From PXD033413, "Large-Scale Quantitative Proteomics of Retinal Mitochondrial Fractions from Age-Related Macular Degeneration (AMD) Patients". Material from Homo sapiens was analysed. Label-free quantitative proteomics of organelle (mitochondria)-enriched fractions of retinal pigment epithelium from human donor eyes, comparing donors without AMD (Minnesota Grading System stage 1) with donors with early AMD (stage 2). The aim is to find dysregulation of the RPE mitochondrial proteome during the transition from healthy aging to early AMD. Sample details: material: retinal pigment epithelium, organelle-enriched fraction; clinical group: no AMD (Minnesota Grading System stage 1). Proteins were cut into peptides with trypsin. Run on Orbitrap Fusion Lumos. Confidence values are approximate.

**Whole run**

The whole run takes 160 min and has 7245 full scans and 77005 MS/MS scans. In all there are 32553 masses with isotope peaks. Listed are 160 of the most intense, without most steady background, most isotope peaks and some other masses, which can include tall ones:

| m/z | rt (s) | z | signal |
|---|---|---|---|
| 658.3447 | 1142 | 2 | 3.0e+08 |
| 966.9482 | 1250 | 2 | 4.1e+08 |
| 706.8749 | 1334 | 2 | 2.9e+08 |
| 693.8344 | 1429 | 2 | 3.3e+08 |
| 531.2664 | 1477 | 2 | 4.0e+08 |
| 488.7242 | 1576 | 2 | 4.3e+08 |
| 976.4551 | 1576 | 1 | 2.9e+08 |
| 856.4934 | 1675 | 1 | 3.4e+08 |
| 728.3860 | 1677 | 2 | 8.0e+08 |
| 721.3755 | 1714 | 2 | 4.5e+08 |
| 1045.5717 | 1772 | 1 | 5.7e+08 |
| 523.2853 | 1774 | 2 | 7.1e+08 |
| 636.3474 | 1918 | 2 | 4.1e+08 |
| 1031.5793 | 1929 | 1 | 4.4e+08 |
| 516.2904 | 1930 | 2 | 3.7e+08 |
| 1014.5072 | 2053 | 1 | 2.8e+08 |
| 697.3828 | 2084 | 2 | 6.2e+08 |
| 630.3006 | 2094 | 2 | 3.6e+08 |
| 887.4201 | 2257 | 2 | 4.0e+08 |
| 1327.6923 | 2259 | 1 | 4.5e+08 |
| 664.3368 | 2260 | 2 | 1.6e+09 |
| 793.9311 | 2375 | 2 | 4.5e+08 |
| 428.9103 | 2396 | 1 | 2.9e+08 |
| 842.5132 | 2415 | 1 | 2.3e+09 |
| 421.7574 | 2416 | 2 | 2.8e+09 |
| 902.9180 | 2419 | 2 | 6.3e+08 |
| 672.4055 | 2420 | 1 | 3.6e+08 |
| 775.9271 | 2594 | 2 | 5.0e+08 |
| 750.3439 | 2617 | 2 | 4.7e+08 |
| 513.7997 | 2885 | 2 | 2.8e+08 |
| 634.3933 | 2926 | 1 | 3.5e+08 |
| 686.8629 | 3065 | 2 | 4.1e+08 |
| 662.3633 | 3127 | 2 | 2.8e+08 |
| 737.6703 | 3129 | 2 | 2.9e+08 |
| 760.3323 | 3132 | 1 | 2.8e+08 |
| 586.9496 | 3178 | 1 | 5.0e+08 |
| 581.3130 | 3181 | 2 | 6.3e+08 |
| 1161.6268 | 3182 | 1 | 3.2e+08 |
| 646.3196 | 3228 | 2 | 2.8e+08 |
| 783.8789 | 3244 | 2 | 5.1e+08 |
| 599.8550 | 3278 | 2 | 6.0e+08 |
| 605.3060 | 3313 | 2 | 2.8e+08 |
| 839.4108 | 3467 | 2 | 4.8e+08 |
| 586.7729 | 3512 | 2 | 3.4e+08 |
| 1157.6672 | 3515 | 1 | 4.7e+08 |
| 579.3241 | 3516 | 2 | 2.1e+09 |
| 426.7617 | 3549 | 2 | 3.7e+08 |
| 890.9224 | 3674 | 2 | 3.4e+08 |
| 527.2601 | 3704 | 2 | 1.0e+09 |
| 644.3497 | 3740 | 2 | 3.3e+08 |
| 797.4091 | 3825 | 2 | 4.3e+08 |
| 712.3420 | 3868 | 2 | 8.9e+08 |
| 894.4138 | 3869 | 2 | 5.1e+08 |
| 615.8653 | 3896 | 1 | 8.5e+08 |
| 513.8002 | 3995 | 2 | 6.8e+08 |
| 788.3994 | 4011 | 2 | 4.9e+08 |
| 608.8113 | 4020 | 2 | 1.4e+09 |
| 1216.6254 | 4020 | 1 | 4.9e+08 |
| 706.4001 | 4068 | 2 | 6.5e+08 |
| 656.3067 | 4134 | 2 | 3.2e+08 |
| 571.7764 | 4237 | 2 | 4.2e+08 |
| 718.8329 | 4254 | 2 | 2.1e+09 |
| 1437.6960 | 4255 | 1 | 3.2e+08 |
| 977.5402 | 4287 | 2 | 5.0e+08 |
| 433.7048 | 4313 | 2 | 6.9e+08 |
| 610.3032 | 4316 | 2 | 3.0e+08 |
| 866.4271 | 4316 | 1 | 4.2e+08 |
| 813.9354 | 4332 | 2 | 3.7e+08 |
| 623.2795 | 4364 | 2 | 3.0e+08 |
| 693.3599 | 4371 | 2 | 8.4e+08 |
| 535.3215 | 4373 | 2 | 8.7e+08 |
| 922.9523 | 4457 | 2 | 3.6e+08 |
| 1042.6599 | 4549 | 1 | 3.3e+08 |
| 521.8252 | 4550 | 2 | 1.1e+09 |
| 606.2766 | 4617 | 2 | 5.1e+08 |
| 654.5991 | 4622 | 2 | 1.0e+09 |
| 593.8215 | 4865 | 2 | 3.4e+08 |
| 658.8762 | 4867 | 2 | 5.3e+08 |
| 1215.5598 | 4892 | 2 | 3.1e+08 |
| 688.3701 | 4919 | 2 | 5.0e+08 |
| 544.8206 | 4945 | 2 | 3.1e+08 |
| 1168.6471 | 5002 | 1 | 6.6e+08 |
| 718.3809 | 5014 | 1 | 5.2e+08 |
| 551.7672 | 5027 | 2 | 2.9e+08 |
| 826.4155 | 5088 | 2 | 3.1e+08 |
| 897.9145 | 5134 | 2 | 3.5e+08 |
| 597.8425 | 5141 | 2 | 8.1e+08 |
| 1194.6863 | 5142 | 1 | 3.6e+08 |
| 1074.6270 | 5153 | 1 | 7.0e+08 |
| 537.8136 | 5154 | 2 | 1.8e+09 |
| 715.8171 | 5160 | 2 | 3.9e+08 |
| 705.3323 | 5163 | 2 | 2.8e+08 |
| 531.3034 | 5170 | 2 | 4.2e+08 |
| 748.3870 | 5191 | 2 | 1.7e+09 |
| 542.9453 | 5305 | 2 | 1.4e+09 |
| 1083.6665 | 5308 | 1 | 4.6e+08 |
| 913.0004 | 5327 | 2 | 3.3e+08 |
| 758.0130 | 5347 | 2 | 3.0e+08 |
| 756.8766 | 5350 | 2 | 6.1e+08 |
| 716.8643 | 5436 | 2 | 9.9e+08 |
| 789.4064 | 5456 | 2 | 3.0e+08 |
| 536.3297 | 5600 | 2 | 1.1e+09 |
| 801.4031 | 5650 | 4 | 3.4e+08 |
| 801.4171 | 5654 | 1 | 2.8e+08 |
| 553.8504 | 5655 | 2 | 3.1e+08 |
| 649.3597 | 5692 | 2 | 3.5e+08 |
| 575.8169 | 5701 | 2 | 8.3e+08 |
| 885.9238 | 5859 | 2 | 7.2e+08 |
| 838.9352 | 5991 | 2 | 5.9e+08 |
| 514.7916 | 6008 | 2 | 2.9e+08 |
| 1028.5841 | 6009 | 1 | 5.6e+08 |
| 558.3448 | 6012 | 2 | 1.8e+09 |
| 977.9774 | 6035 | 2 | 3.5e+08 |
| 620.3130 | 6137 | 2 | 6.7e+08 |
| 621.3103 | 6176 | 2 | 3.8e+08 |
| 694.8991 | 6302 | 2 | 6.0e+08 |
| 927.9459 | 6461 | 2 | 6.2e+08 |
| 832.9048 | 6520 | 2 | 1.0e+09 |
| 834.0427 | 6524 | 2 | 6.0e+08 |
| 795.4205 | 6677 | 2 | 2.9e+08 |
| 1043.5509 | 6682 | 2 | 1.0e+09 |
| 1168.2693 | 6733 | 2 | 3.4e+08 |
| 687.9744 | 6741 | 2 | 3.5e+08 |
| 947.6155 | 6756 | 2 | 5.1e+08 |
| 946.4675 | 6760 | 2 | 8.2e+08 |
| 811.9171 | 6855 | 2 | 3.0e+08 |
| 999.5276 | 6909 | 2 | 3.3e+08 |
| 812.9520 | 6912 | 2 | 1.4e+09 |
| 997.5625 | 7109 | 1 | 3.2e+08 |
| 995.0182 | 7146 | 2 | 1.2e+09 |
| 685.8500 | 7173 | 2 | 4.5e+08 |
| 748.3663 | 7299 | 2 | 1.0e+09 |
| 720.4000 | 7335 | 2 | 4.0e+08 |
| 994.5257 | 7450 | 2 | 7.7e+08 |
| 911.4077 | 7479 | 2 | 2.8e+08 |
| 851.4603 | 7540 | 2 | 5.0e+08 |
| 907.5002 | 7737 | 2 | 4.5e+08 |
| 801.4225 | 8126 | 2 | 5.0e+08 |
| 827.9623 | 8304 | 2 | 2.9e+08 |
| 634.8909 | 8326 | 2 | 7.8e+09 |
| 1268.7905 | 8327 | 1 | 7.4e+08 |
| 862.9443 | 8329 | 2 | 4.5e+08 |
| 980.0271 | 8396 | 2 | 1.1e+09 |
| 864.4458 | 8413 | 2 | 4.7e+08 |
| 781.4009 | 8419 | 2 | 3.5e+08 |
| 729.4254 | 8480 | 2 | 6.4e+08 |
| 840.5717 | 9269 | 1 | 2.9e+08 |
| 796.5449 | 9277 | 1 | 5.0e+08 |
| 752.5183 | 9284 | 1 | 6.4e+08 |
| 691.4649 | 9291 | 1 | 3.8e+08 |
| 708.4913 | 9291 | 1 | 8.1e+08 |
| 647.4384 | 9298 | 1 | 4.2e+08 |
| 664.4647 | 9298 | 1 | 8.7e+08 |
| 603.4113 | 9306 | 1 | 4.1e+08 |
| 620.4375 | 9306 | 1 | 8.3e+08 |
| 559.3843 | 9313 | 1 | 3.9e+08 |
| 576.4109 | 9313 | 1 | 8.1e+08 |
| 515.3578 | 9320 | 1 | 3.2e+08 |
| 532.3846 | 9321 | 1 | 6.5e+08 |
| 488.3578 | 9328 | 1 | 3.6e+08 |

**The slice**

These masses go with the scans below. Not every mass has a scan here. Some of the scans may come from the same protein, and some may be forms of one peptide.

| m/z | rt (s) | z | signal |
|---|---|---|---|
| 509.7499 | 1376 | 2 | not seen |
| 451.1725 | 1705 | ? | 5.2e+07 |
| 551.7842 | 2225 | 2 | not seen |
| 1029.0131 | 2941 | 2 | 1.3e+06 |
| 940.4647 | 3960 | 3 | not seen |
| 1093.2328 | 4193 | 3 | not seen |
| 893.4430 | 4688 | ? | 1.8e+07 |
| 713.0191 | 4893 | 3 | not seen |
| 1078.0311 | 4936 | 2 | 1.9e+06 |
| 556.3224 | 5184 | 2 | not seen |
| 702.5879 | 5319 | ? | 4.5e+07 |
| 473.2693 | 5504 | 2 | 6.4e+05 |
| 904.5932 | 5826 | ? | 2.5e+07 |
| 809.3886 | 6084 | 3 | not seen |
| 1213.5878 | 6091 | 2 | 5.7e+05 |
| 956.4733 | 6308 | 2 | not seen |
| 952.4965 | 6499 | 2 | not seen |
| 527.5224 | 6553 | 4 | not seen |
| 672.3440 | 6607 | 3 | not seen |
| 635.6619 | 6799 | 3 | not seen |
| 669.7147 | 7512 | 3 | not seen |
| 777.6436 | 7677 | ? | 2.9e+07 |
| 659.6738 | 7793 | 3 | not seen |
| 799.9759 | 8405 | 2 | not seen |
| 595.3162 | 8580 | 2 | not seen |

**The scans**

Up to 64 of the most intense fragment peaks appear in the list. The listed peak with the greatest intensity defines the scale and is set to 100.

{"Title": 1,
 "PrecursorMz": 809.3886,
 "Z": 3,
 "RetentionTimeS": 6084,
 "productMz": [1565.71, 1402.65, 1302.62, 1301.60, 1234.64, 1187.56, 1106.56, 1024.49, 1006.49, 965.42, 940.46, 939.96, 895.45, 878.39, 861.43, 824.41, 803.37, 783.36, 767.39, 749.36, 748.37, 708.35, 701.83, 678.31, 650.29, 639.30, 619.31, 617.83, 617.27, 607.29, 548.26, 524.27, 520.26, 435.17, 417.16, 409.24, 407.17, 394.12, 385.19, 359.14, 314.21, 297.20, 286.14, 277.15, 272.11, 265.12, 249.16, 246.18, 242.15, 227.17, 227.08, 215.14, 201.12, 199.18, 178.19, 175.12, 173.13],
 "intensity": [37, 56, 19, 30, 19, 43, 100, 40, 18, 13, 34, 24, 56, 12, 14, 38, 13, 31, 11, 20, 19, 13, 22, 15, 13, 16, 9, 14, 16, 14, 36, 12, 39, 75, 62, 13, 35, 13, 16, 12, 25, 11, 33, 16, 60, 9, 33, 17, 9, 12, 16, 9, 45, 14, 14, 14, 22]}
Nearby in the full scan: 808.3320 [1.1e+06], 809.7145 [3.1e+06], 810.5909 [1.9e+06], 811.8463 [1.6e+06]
Best match: C(+39.99)KYISLIYTNYEAGKDDYVK - 0.75
Fragment annotation: 246.18 -> y2 | 409.24 -> y3 | 524.27 -> y4 | 639.30 -> y5 | 767.39 -> y6 | 824.41 -> y7 | 895.45 -> y8 | 1024.49 -> y9 | 1187.56 -> y10 | 1301.60 -> y11 | 1565.71 -> y13 | 783.36 -> y13++ | 939.96 -> y16++ | 272.11 -> b2 | 435.17 -> b3 | 548.26 -> b4 | 748.37 -> b6 | 1402.65 -> b11 | 701.83 -> b11++ | 417.16 -> b3-H2O | 617.27 -> b5-H2O | 1006.49 -> b8-H2O | 407.17 -> a3 | 520.26 -> a4 | 803.37 -> parent-H2O+++ | 173.13 -> IS-CO internal | 199.18 -> LI-CO internal | 201.12 -> IS internal | 227.17 -> LI internal | 249.16 -> YI-CO internal | 265.12 -> YT internal | 277.15 -> YI internal | 314.21 -> ISL internal | 394.12 -> DDY internal | 940.46 -> y16++ iso1

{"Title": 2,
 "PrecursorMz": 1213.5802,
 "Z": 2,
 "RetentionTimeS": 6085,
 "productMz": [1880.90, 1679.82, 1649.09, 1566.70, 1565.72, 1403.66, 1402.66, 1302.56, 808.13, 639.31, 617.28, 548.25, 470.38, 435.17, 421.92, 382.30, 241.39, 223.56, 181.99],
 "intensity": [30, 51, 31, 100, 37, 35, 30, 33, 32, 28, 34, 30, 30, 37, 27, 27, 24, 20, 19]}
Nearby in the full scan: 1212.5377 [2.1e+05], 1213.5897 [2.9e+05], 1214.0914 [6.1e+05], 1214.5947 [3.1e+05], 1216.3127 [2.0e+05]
Best match: C(+39.99)KYISLIYTNYEAGKDDYVK - 0.40
Fragment annotation: 1565.72 -> y13 | 435.17 -> b3 | 548.25 -> b4 | 1402.66 -> b11 | 617.28 -> b5-H2O | 1403.66 -> b11 iso1

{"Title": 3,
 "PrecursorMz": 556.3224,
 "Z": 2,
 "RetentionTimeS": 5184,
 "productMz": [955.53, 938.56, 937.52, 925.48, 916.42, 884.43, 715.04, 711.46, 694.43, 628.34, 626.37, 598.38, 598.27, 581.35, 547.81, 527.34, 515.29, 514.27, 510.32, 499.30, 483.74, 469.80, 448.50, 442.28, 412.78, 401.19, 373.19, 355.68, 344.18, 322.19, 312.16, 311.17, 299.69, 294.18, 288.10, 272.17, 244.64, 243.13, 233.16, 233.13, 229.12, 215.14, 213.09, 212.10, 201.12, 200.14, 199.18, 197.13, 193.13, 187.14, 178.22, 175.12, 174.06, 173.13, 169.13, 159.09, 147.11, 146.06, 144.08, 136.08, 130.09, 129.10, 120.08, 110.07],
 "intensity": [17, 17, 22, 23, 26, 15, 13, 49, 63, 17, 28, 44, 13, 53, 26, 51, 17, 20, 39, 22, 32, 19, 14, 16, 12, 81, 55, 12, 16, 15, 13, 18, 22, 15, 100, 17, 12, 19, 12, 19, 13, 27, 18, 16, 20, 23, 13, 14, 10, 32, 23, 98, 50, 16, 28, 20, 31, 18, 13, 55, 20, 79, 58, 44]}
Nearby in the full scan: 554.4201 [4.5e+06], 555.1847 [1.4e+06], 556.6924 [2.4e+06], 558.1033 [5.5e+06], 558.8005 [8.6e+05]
Best match: (+42.01)-MNILAPVRR - 0.99
Fragment annotation: 175.12 -> y1 | 527.34 -> y4 | 598.38 -> y5 | 299.69 -> y5++ | 711.46 -> y6 | 412.78 -> y7++ | 469.80 -> y8++ | 174.06 -> b1 | 288.10 -> b2 | 401.19 -> b3 | 514.27 -> b4 | 937.52 -> b8 | 510.32 -> y4-NH3 | 581.35 -> y5-NH3 | 694.43 -> y6-NH3 | 146.06 -> a1 | 373.19 -> a3 | 547.81 -> parent-NH3++ | 169.13 -> PV-CO internal | 197.13 -> PV internal

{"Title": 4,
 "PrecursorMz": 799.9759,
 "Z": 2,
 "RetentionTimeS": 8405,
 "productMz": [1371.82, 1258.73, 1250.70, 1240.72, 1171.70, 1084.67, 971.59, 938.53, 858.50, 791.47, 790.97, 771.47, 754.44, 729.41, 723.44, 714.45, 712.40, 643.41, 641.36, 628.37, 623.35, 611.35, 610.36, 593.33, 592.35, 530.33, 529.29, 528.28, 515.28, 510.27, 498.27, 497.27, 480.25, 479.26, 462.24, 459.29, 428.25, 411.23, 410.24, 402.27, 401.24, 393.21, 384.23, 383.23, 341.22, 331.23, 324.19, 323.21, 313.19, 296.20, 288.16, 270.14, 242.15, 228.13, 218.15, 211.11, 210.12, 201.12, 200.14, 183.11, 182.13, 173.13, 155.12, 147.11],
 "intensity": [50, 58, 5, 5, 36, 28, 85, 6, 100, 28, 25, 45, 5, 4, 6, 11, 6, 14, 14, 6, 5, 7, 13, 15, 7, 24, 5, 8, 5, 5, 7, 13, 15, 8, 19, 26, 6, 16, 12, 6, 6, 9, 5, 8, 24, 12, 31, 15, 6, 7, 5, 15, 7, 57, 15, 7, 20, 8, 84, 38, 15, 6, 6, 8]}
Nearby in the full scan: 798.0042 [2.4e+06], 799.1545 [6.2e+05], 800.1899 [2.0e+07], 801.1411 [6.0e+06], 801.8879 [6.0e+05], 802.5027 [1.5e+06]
Best match: QVLSSLLSGALAGALAK - 0.99
Fragment annotation: 147.11 -> y1 | 218.15 -> y2 | 331.23 -> y3 | 402.27 -> y4 | 459.29 -> y5 | 530.33 -> y6 | 643.41 -> y7 | 714.45 -> y8 | 771.47 -> y9 | 858.50 -> y10 | 971.59 -> y11 | 1084.67 -> y12 | 1171.70 -> y13 | 1258.73 -> y14 | 1371.82 -> y15 | 228.13 -> b2 | 341.22 -> b3 | 428.25 -> b4 | 515.28 -> b5 | 628.37 -> b6 | 201.12 -> y2-NH3 | 754.44 -> y9-NH3 | 1240.72 -> y14-H2O | 210.12 -> b2-H2O | 211.11 -> b2-NH3 | 323.21 -> b3-H2O | 324.19 -> b3-NH3 | 410.24 -> b4-H2O | 411.23 -> b4-NH3 | 497.27 -> b5-H2O | 610.36 -> b6-H2O | 723.44 -> b7-H2O | 938.53 -> b10-H2O | 1250.70 -> b14-H2O | 200.14 -> a2 | 790.97 -> parent-H2O++ | 242.15 -> GAL internal | 270.14 -> LSS-H2O internal | 288.16 -> LSS internal | 313.19 -> GALA internal | 401.24 -> LSSL internal | 791.47 -> parent-H2O++ iso1

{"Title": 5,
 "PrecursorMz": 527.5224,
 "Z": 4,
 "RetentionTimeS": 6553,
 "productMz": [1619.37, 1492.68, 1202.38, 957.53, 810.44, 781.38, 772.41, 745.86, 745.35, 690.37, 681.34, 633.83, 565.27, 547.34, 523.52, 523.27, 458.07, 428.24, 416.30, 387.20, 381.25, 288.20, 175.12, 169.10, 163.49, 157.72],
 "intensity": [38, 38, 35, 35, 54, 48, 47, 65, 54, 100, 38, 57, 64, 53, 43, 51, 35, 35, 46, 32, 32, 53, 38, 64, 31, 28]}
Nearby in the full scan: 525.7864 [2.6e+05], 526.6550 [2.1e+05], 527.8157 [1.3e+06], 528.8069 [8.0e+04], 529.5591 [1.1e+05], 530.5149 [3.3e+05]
Best match: HGLEQYLSRFEEAMKLR - 0.99
Fragment annotation: 175.12 -> y1 | 288.20 -> y2 | 416.30 -> y3 | 547.34 -> y4 | 633.83 -> y10++ | 690.37 -> y11++ | 565.27 -> b5 | 745.35 -> b12++ | 523.27 -> parent-NH3++++ | 523.52 -> parent-NH3++++ iso1 | 745.86 -> b12++ iso1

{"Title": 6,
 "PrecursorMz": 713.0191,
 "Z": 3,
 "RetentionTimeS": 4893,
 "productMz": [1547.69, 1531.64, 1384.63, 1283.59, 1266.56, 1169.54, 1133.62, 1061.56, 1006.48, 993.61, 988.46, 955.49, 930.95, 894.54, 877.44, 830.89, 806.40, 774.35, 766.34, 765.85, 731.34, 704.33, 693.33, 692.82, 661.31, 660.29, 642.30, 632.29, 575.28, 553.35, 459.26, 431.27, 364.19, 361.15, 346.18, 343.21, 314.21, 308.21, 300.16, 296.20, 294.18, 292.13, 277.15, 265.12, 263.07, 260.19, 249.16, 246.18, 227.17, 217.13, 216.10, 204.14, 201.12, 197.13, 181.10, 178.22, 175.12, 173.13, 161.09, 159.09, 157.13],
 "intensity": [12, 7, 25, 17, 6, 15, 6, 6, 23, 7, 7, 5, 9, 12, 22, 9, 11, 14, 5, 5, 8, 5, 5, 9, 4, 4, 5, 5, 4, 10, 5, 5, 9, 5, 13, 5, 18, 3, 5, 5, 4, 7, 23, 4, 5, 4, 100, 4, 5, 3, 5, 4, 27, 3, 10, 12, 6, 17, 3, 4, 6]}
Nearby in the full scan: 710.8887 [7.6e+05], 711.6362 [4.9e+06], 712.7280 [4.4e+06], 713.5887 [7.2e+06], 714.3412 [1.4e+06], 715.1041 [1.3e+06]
Best match: YISLIYTNYEAGKD(-18.01)DYVK - 0.45; or YISLIYTNYEAGKDD(-18.01)YVK - 0.45
The site of the modification is ambiguous.
Fragment annotation (first sequence): 246.18 -> y2 | 806.40 -> y7 | 877.44 -> y8 | 1006.48 -> y9 | 1169.54 -> y10 | 1283.59 -> y11 | 642.30 -> y11++ | 1384.63 -> y12 | 692.82 -> y12++ | 1547.69 -> y13 | 774.35 -> y13++ | 830.89 -> y14++ | 930.95 -> y16++ | 277.15 -> b2 | 364.19 -> b3 | 988.46 -> y9-H2O | 1266.56 -> y11-NH3 | 765.85 -> y13-NH3++ | 346.18 -> b3-H2O | 459.26 -> b4-H2O | 249.16 -> a2 | 173.13 -> IS-CO internal | 201.12 -> IS internal | 216.10 -> TN internal | 227.17 -> LI internal | 265.12 -> YT internal | 296.20 -> ISL-H2O internal | 314.21 -> ISL internal

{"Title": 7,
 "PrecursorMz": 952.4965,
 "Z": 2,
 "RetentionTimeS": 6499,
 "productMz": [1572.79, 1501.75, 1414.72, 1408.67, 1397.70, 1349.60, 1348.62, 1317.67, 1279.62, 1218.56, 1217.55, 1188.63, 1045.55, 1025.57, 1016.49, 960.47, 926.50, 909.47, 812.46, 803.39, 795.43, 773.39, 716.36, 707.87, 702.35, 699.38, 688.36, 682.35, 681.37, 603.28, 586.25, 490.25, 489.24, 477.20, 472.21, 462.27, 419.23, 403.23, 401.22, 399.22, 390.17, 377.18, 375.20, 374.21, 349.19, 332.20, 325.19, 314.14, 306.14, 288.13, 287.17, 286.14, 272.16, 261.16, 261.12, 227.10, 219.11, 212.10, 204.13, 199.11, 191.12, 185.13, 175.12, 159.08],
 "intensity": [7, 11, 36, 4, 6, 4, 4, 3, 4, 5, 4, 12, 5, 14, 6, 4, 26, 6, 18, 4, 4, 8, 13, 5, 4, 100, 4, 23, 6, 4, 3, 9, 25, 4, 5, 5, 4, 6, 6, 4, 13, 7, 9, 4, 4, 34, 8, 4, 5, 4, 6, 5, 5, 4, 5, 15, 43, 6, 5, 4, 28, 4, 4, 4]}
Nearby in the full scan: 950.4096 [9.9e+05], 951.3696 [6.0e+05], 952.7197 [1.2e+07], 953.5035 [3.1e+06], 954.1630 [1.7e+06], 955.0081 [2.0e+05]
Best match: AFLASPEYVNLPINGNGK - 0.99
Fragment annotation: 204.13 -> y2 | 375.20 -> y4 | 489.24 -> y5 | 699.38 -> y7 | 812.46 -> y8 | 926.50 -> y9 | 1025.57 -> y10 | 1188.63 -> y11 | 1317.67 -> y12 | 1414.72 -> y13 | 707.87 -> y13++ | 1501.75 -> y14 | 1572.79 -> y15 | 219.11 -> b2 | 332.20 -> b3 | 403.23 -> b4 | 716.36 -> b7 | 472.21 -> y5-NH3 | 682.35 -> y7-NH3 | 795.43 -> y8-NH3 | 909.47 -> y9-NH3 | 1397.70 -> y13-NH3 | 960.47 -> b9-H2O | 191.12 -> a2 | 688.36 -> a7 | 159.08 -> AS internal | 185.13 -> LA internal | 199.11 -> PE-CO internal | 227.10 -> PE internal | 261.16 -> FL internal | 272.16 -> LAS internal | 314.14 -> SPE internal | 325.19 -> NLP internal | 377.18 -> YVN internal | 390.17 -> PEY internal | 419.23 -> FLAS internal | 477.20 -> SPEY internal | 603.28 -> PEYVN internal

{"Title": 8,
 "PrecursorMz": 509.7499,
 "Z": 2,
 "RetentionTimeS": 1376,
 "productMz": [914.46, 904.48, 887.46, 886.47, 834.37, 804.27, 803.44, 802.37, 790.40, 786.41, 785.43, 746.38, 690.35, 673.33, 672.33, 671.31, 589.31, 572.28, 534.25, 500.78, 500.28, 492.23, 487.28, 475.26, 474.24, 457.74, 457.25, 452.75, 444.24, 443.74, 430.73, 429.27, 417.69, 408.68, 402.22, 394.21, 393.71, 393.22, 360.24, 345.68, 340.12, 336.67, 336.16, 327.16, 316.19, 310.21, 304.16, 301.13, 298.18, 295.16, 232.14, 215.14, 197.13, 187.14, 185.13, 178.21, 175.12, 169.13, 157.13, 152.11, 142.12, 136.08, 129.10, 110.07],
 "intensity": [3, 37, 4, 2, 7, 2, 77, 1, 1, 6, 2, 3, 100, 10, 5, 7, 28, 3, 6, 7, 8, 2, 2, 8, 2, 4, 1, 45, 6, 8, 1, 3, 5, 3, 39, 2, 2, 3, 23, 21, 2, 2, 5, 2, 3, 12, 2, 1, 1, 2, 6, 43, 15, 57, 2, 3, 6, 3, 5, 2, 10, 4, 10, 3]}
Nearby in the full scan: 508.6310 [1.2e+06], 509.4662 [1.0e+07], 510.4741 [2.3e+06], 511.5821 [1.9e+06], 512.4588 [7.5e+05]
Best match: no peptide assigned

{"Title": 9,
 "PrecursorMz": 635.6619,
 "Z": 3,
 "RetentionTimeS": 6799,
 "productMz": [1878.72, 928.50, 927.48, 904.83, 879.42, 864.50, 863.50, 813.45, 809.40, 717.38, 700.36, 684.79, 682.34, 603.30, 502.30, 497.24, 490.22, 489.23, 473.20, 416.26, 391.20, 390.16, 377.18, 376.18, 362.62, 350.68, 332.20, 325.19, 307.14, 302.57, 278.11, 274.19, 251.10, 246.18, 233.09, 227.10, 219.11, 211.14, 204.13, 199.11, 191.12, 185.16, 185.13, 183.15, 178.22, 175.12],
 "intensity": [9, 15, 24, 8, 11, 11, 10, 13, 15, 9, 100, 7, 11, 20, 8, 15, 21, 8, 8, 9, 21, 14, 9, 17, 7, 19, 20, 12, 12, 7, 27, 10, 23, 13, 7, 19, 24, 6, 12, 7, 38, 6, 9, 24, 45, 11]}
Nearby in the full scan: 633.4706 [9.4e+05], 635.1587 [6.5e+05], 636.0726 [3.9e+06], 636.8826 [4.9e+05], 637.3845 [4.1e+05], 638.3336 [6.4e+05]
Compared with scan 7, the neutral mass is about 0.99 Da heavier. The peaks in common include that scan's b2, b3 and y2. Moved by the same mass: scan 7's y4 to 376.18, y5 to 490.22, y7 to 700.36, y8 to 813.45, y9 to 927.48.
Best match: AFLASPEYVNLPINGN(+0.98)GK - 0.95
Fragment annotation: 204.13 -> y2 | 376.18 -> y4 | 490.22 -> y5 | 700.36 -> y7 | 350.68 -> y7++ | 813.45 -> y8 | 927.48 -> y9 | 219.11 -> b2 | 332.20 -> b3 | 879.42 -> b8 | 473.20 -> y5-NH3 | 191.12 -> a2 | 183.15 -> LP-CO internal | 185.13 -> LA internal | 199.11 -> PE-CO internal | 211.14 -> LP internal | 227.10 -> PE internal | 325.19 -> NLP internal | 377.18 -> YVN internal | 390.16 -> PEY internal | 489.23 -> PEYV internal | 497.24 -> PINGN(+0.98) internal

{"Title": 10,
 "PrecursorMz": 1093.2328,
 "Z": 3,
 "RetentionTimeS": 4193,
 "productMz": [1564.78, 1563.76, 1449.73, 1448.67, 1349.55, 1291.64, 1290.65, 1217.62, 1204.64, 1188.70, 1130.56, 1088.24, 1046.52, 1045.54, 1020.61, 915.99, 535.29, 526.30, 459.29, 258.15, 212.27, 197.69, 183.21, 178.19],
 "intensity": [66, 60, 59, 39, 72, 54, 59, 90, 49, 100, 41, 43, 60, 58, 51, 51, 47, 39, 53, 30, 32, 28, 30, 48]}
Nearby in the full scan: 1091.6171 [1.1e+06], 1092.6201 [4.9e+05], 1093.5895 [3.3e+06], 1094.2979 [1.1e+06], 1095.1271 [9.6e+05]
Best match: KKPTPIQLNPAPDGSAVN(+0.98)GTSSAETNLEALQK - 0.55
Fragment annotation: 459.29 -> y4 | 1045.54 -> y9 | 1290.65 -> y12 | 1563.76 -> y15 | 1020.61 -> b9 | 1188.70 -> b11 | 258.15 -> y2-NH3 | 1564.78 -> y15 iso1

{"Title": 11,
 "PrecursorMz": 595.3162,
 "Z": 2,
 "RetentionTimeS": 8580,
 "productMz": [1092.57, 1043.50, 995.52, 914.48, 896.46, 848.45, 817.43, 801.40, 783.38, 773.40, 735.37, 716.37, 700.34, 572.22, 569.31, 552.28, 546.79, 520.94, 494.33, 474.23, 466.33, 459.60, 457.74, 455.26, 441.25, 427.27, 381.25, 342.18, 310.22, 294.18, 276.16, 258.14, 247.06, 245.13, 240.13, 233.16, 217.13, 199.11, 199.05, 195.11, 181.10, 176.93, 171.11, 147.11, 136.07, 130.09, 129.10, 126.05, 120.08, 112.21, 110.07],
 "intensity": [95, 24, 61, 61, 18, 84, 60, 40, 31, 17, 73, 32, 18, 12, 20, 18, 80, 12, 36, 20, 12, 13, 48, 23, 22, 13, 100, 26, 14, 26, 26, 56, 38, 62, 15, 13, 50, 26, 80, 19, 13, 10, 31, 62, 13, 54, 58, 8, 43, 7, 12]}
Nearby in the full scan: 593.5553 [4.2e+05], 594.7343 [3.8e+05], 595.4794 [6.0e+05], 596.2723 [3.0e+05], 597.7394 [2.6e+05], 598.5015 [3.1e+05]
Best match: PPFIMNTLEK - 0.99
Fragment annotation: 147.11 -> y1 | 276.16 -> y2 | 735.37 -> y6 | 848.45 -> y7 | 995.52 -> y8 | 1092.57 -> y9 | 546.79 -> y9++ | 195.11 -> b2 | 342.18 -> b3 | 455.26 -> b4 | 700.34 -> b6 | 801.40 -> b7 | 914.48 -> b8 | 1043.50 -> b9 | 129.10 -> y1-H2O | 130.09 -> y1-NH3 | 258.14 -> y2-H2O | 783.38 -> b7-H2O | 896.46 -> b8-H2O | 773.40 -> a7 | 217.13 -> PF-CO internal | 245.13 -> PF internal | 120.08 -> immonium F

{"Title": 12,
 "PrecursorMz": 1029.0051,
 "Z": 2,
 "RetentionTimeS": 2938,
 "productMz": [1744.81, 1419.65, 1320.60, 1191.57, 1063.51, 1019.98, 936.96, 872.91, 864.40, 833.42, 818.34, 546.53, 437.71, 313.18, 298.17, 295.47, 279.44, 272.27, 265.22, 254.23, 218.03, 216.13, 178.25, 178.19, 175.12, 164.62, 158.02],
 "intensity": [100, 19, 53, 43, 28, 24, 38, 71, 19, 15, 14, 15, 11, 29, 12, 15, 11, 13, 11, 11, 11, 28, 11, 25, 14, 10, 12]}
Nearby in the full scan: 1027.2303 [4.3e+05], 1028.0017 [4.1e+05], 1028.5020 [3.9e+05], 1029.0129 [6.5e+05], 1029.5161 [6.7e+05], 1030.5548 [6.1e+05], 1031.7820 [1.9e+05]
Best match: PSKPGGNVEGATQSLAEQMR - 0.90
Fragment annotation: 175.12 -> y1 | 1063.51 -> y9 | 1191.57 -> y11 | 1744.81 -> y17 | 872.91 -> y17++ | 936.96 -> y18++ | 313.18 -> b3 | 864.40 -> y17-NH3++ | 216.13 -> SK internal

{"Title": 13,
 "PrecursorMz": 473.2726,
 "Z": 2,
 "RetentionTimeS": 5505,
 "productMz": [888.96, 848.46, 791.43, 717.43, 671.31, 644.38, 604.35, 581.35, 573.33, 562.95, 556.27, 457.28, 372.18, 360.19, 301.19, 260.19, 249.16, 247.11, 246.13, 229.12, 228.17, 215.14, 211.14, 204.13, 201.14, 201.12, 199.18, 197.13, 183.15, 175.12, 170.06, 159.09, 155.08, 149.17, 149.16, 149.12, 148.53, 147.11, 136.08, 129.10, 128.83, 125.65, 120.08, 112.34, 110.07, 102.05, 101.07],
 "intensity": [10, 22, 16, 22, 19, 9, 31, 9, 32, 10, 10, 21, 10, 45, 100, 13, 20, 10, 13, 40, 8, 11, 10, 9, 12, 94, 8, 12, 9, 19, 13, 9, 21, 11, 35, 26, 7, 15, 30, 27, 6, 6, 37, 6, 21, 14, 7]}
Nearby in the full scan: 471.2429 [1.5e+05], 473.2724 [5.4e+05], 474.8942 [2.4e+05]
Best match: DLLFGVPGK - 0.99
Fragment annotation: 147.11 -> y1 | 204.13 -> y2 | 301.19 -> y3 | 457.28 -> y5 | 604.35 -> y6 | 717.43 -> y7 | 229.12 -> b2 | 129.10 -> y1-H2O | 201.12 -> a2 | 120.08 -> immonium F

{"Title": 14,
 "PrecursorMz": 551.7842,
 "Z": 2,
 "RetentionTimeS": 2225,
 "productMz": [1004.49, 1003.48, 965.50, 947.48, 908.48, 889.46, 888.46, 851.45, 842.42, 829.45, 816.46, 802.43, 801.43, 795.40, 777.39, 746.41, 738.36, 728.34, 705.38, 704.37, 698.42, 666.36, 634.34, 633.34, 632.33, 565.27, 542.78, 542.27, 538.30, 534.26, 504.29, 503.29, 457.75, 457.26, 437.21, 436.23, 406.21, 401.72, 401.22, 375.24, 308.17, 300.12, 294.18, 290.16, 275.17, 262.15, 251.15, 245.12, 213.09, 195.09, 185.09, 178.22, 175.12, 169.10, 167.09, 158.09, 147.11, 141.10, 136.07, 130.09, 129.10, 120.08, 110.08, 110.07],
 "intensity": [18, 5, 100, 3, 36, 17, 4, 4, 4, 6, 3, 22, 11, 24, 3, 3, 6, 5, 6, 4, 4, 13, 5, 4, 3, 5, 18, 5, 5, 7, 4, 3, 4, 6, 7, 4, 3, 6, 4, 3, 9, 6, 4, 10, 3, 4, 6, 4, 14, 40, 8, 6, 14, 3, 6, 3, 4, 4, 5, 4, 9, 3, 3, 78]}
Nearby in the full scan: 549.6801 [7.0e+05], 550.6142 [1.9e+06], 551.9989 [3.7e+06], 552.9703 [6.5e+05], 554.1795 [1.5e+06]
Best match: HGLEQYLSR - 0.99
Fragment annotation: 175.12 -> y1 | 262.15 -> y2 | 375.24 -> y3 | 538.30 -> y4 | 666.36 -> y5 | 795.40 -> y6 | 908.48 -> y7 | 965.50 -> y8 | 195.09 -> b2 | 308.17 -> b3 | 437.21 -> b4 | 565.27 -> b5 | 728.34 -> b6 | 158.09 -> y1-NH3 | 245.12 -> y2-NH3 | 777.39 -> y6-H2O | 947.48 -> y8-H2O | 290.16 -> b3-H2O | 167.09 -> a2 | 542.78 -> parent-H2O++ | 110.07 -> immonium H | 136.07 -> immonium Y

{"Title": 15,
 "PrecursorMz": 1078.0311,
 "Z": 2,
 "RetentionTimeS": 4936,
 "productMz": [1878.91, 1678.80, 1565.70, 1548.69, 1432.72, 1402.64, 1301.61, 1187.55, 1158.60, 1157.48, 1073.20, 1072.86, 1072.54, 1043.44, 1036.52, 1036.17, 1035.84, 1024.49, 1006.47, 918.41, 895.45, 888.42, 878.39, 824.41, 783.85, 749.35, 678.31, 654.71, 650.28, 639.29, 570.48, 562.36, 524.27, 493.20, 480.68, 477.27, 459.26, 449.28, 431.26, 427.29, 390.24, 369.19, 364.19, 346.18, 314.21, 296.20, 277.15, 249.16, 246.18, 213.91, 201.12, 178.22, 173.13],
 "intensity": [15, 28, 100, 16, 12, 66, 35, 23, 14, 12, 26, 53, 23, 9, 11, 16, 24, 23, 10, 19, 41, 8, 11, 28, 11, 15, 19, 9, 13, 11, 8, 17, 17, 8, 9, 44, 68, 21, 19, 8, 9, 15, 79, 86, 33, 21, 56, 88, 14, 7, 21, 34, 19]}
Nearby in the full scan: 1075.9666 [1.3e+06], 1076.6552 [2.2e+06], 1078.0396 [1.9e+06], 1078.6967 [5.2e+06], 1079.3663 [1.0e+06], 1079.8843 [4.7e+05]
Best match: YISLIYTNYEAGKDDYVK - 0.99
Fragment annotation: 246.18 -> y2 | 524.27 -> y4 | 639.29 -> y5 | 824.41 -> y7 | 895.45 -> y8 | 1024.49 -> y9 | 1187.55 -> y10 | 1301.61 -> y11 | 1402.64 -> y12 | 1565.70 -> y13 | 1678.80 -> y14 | 1878.91 -> y16 | 277.15 -> b2 | 364.19 -> b3 | 477.27 -> b4 | 1006.47 -> y9-H2O | 1548.69 -> y13-NH3 | 346.18 -> b3-H2O | 459.26 -> b4-H2O | 249.16 -> a2 | 449.28 -> a4 | 173.13 -> IS-CO internal | 201.12 -> IS internal | 296.20 -> ISL-H2O internal | 314.21 -> ISL internal | 390.24 -> LIY internal | 427.29 -> ISLI internal

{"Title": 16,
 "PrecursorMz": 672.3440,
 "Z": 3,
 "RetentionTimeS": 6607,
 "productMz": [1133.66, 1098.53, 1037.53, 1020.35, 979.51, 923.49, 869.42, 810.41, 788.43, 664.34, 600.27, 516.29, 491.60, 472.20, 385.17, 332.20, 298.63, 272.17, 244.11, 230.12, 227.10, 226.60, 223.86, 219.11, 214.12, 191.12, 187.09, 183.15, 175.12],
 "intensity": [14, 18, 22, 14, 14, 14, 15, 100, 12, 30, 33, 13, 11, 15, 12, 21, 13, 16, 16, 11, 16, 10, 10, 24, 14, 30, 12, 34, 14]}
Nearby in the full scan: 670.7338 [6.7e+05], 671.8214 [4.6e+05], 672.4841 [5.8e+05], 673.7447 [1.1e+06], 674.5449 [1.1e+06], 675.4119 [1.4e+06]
Best match: AFLASPEYVNLPINGNGKQ(-17.03) - 0.25; or AFLASPEYVNLPIN(-17.03)GNGKQ - 0.05; or AFLASPEYVNLPINGN(-17.03)GKQ - 0.05
The site of the modification is ambiguous.
Fragment annotation (first sequence): 600.27 -> y6 | 810.41 -> y8 | 923.49 -> y9 | 1037.53 -> y10 | 219.11 -> b2 | 332.20 -> b3 | 191.12 -> a2 | 214.12 -> VN internal | 227.10 -> PE internal | 385.17 -> ASPE internal

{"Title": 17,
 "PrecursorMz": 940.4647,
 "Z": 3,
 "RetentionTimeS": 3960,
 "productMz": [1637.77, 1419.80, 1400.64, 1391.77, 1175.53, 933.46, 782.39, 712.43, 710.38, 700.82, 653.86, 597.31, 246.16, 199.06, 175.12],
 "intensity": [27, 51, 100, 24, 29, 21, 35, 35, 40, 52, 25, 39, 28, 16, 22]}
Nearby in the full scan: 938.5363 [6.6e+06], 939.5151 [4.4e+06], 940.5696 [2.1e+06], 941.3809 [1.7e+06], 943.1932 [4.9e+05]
Best match: LDKDEIRHWILPQDYDHAQAEAR - 0.90
Fragment annotation: 175.12 -> y1 | 246.16 -> y2 | 782.39 -> y7 | 1175.53 -> y10 | 1400.64 -> y12 | 700.82 -> y12++ | 597.31 -> b9++ | 653.86 -> b10++ | 1419.80 -> b11 | 710.38 -> b11++

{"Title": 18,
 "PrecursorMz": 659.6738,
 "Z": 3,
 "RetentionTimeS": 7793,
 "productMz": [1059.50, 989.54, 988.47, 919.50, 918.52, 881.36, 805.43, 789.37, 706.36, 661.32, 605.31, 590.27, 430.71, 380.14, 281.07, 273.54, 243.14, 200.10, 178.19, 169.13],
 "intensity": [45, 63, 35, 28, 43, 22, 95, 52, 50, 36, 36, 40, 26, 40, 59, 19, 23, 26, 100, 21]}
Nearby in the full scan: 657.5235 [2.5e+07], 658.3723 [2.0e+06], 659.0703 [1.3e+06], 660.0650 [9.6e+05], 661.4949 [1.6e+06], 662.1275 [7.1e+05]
Best match: C(+39.99)HVPLAQAQALVTSELEK - 0.75
Fragment annotation: 605.31 -> y5 | 706.36 -> y6 | 805.43 -> y7 | 918.52 -> y8 | 989.54 -> y9 | 281.07 -> b2 | 380.14 -> b3 | 590.27 -> b5 | 661.32 -> b6 | 789.37 -> b7 | 430.71 -> b8++ | 988.47 -> b9 | 1059.50 -> b10 | 200.10 -> AQ internal

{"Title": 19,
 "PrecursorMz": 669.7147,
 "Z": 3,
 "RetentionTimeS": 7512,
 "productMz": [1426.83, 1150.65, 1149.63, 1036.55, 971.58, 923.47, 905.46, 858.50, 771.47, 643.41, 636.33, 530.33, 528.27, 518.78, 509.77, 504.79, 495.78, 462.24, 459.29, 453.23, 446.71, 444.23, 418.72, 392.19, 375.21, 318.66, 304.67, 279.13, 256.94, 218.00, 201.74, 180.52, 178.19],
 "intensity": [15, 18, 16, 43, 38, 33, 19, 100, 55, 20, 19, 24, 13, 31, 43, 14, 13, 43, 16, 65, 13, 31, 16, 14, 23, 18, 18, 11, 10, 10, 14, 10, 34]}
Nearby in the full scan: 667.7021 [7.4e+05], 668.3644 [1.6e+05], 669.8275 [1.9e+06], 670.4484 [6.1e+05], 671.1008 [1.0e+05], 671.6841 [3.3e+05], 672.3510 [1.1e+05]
Against scan 4, the neutral mass is about 408.19 Da heavier. Recurring here: scan 4's y5, y6, y7, y9, y10 and y11. Shifted by that mass: that scan's b2 to 636.33 (b5 here), b5 to 923.47 (b8 here), b6 to 1036.55 (b9 here).
Best match: DHRQVLSSLLSGALAGALAK - 0.99
Fragment annotation: 459.29 -> y5 | 530.33 -> y6 | 643.41 -> y7 | 771.47 -> y9 | 858.50 -> y10 | 971.58 -> y11 | 636.33 -> b5 | 318.66 -> b5++ | 375.21 -> b6++ | 418.72 -> b7++ | 923.47 -> b8 | 462.24 -> b8++ | 1036.55 -> b9 | 518.78 -> b9++ | 1149.63 -> b10 | 905.46 -> b8-H2O | 453.23 -> b8-H2O++ | 509.77 -> b9-H2O++ | 1150.65 -> b10 iso1

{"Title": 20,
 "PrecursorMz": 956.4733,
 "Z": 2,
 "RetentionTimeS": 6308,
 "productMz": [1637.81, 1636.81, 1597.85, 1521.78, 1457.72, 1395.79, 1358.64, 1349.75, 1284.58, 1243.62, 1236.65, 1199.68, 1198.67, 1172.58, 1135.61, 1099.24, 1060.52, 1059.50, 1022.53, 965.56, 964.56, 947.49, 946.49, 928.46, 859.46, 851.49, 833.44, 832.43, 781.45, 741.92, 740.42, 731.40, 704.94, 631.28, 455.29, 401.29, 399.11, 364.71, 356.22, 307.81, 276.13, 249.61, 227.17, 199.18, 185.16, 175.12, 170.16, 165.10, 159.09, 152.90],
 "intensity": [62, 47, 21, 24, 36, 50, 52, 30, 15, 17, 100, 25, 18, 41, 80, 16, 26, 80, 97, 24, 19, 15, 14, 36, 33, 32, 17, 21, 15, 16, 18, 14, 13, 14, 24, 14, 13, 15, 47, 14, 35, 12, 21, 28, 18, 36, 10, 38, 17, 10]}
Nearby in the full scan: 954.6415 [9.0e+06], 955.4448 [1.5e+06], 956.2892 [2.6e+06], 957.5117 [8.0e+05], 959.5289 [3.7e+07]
Best match: FQDGDLTLYQS(+27.99)NTILR - 0.65; or FQDGDLTLYQSNT(+27.99)ILR - 0.20
The site of the modification is ambiguous.
Fragment annotation (first sequence): 175.12 -> y1 | 731.40 -> y6 | 859.46 -> y7 | 1022.53 -> y8 | 1135.61 -> y9 | 1236.65 -> y10 | 1349.75 -> y11 | 1521.78 -> y13 | 1636.81 -> y14 | 276.13 -> b2 | 1637.81 -> y14 iso1

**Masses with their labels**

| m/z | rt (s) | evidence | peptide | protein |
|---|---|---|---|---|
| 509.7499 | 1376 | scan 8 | unknown | - |
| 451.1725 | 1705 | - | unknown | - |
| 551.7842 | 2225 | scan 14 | HGLEQYLSR | CAMLG |
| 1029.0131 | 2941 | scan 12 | PSKPGGNVEGATQSLAEQMR | SQSTM1 |
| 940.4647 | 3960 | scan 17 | LDKDEIRHWILPQDYDHAQAEAR | RCN1 |
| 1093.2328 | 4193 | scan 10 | KKPTPIQLNPAPDGSAVN(+0.98)GTSSAETNLEALQK (uncertain) | MAP2K1, if the peptide is right |
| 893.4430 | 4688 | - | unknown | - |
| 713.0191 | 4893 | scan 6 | YISLIYTNYEAGKD(-18.01)DYVK (site uncertain) | GSTP1 |
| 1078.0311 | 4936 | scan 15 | YISLIYTNYEAGKDDYVK | GSTP1 |
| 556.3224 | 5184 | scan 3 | (+42.01)-MNILAPVRR | RAB34 |
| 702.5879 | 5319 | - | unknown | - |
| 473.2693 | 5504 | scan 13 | DLLFGVPGK | SCAP |
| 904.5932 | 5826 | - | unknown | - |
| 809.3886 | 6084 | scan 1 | C(+39.99)KYISLIYTNYEAGKDDYVK (uncertain) | GSTP1, if the peptide is right |
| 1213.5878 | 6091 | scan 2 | C(+39.99)KYISLIYTNYEAGKDDYVK (only a guess) | GSTP1, if the peptide is right |
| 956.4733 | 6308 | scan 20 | FQDGDLTLYQS(+27.99)NTILR (site uncertain) | GSTP1 |
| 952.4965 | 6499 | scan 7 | AFLASPEYVNLPINGNGK | GSTP1 |
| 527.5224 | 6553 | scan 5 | HGLEQYLSRFEEAMKLR | CAMLG |
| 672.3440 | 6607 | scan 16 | AFLASPEYVNLPINGNGKQ(-17.03) (only a guess) | GSTP1, if the peptide is right |
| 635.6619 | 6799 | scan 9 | AFLASPEYVNLPINGN(+0.98)GK | GSTP1 |
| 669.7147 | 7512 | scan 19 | DHRQVLSSLLSGALAGALAK | SLC25A42 |
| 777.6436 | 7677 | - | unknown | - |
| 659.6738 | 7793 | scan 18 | C(+39.99)HVPLAQAQALVTSELEK (uncertain) | FAM136A, if the peptide is right |
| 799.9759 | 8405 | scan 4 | QVLSSLLSGALAGALAK | SLC25A42 |
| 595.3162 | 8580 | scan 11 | PPFIMNTLEK | SFXN1 |

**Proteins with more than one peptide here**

- Scans 4 and 19: 2 peptides of Mitochondrial coenzyme A transporter SLC25A42 (SLC25A42, Q86VD7). These scans cover residues 29-48 of its 318 residues.
- Scans 5 and 14: 2 peptides of Guided entry of tail-anchored proteins factor CAMLG (CAMLG, P49069). These scans cover residues 150-166 of its 296 residues.
- Scans 6, 7, 9, 15 and 20: 3 peptides of Glutathione S-transferase P (GSTP1, P09211). These scans cover residues 56-71, 104-121 and 192-209 of its 210 residues. Scans 1, 2 and 16 may belong here too.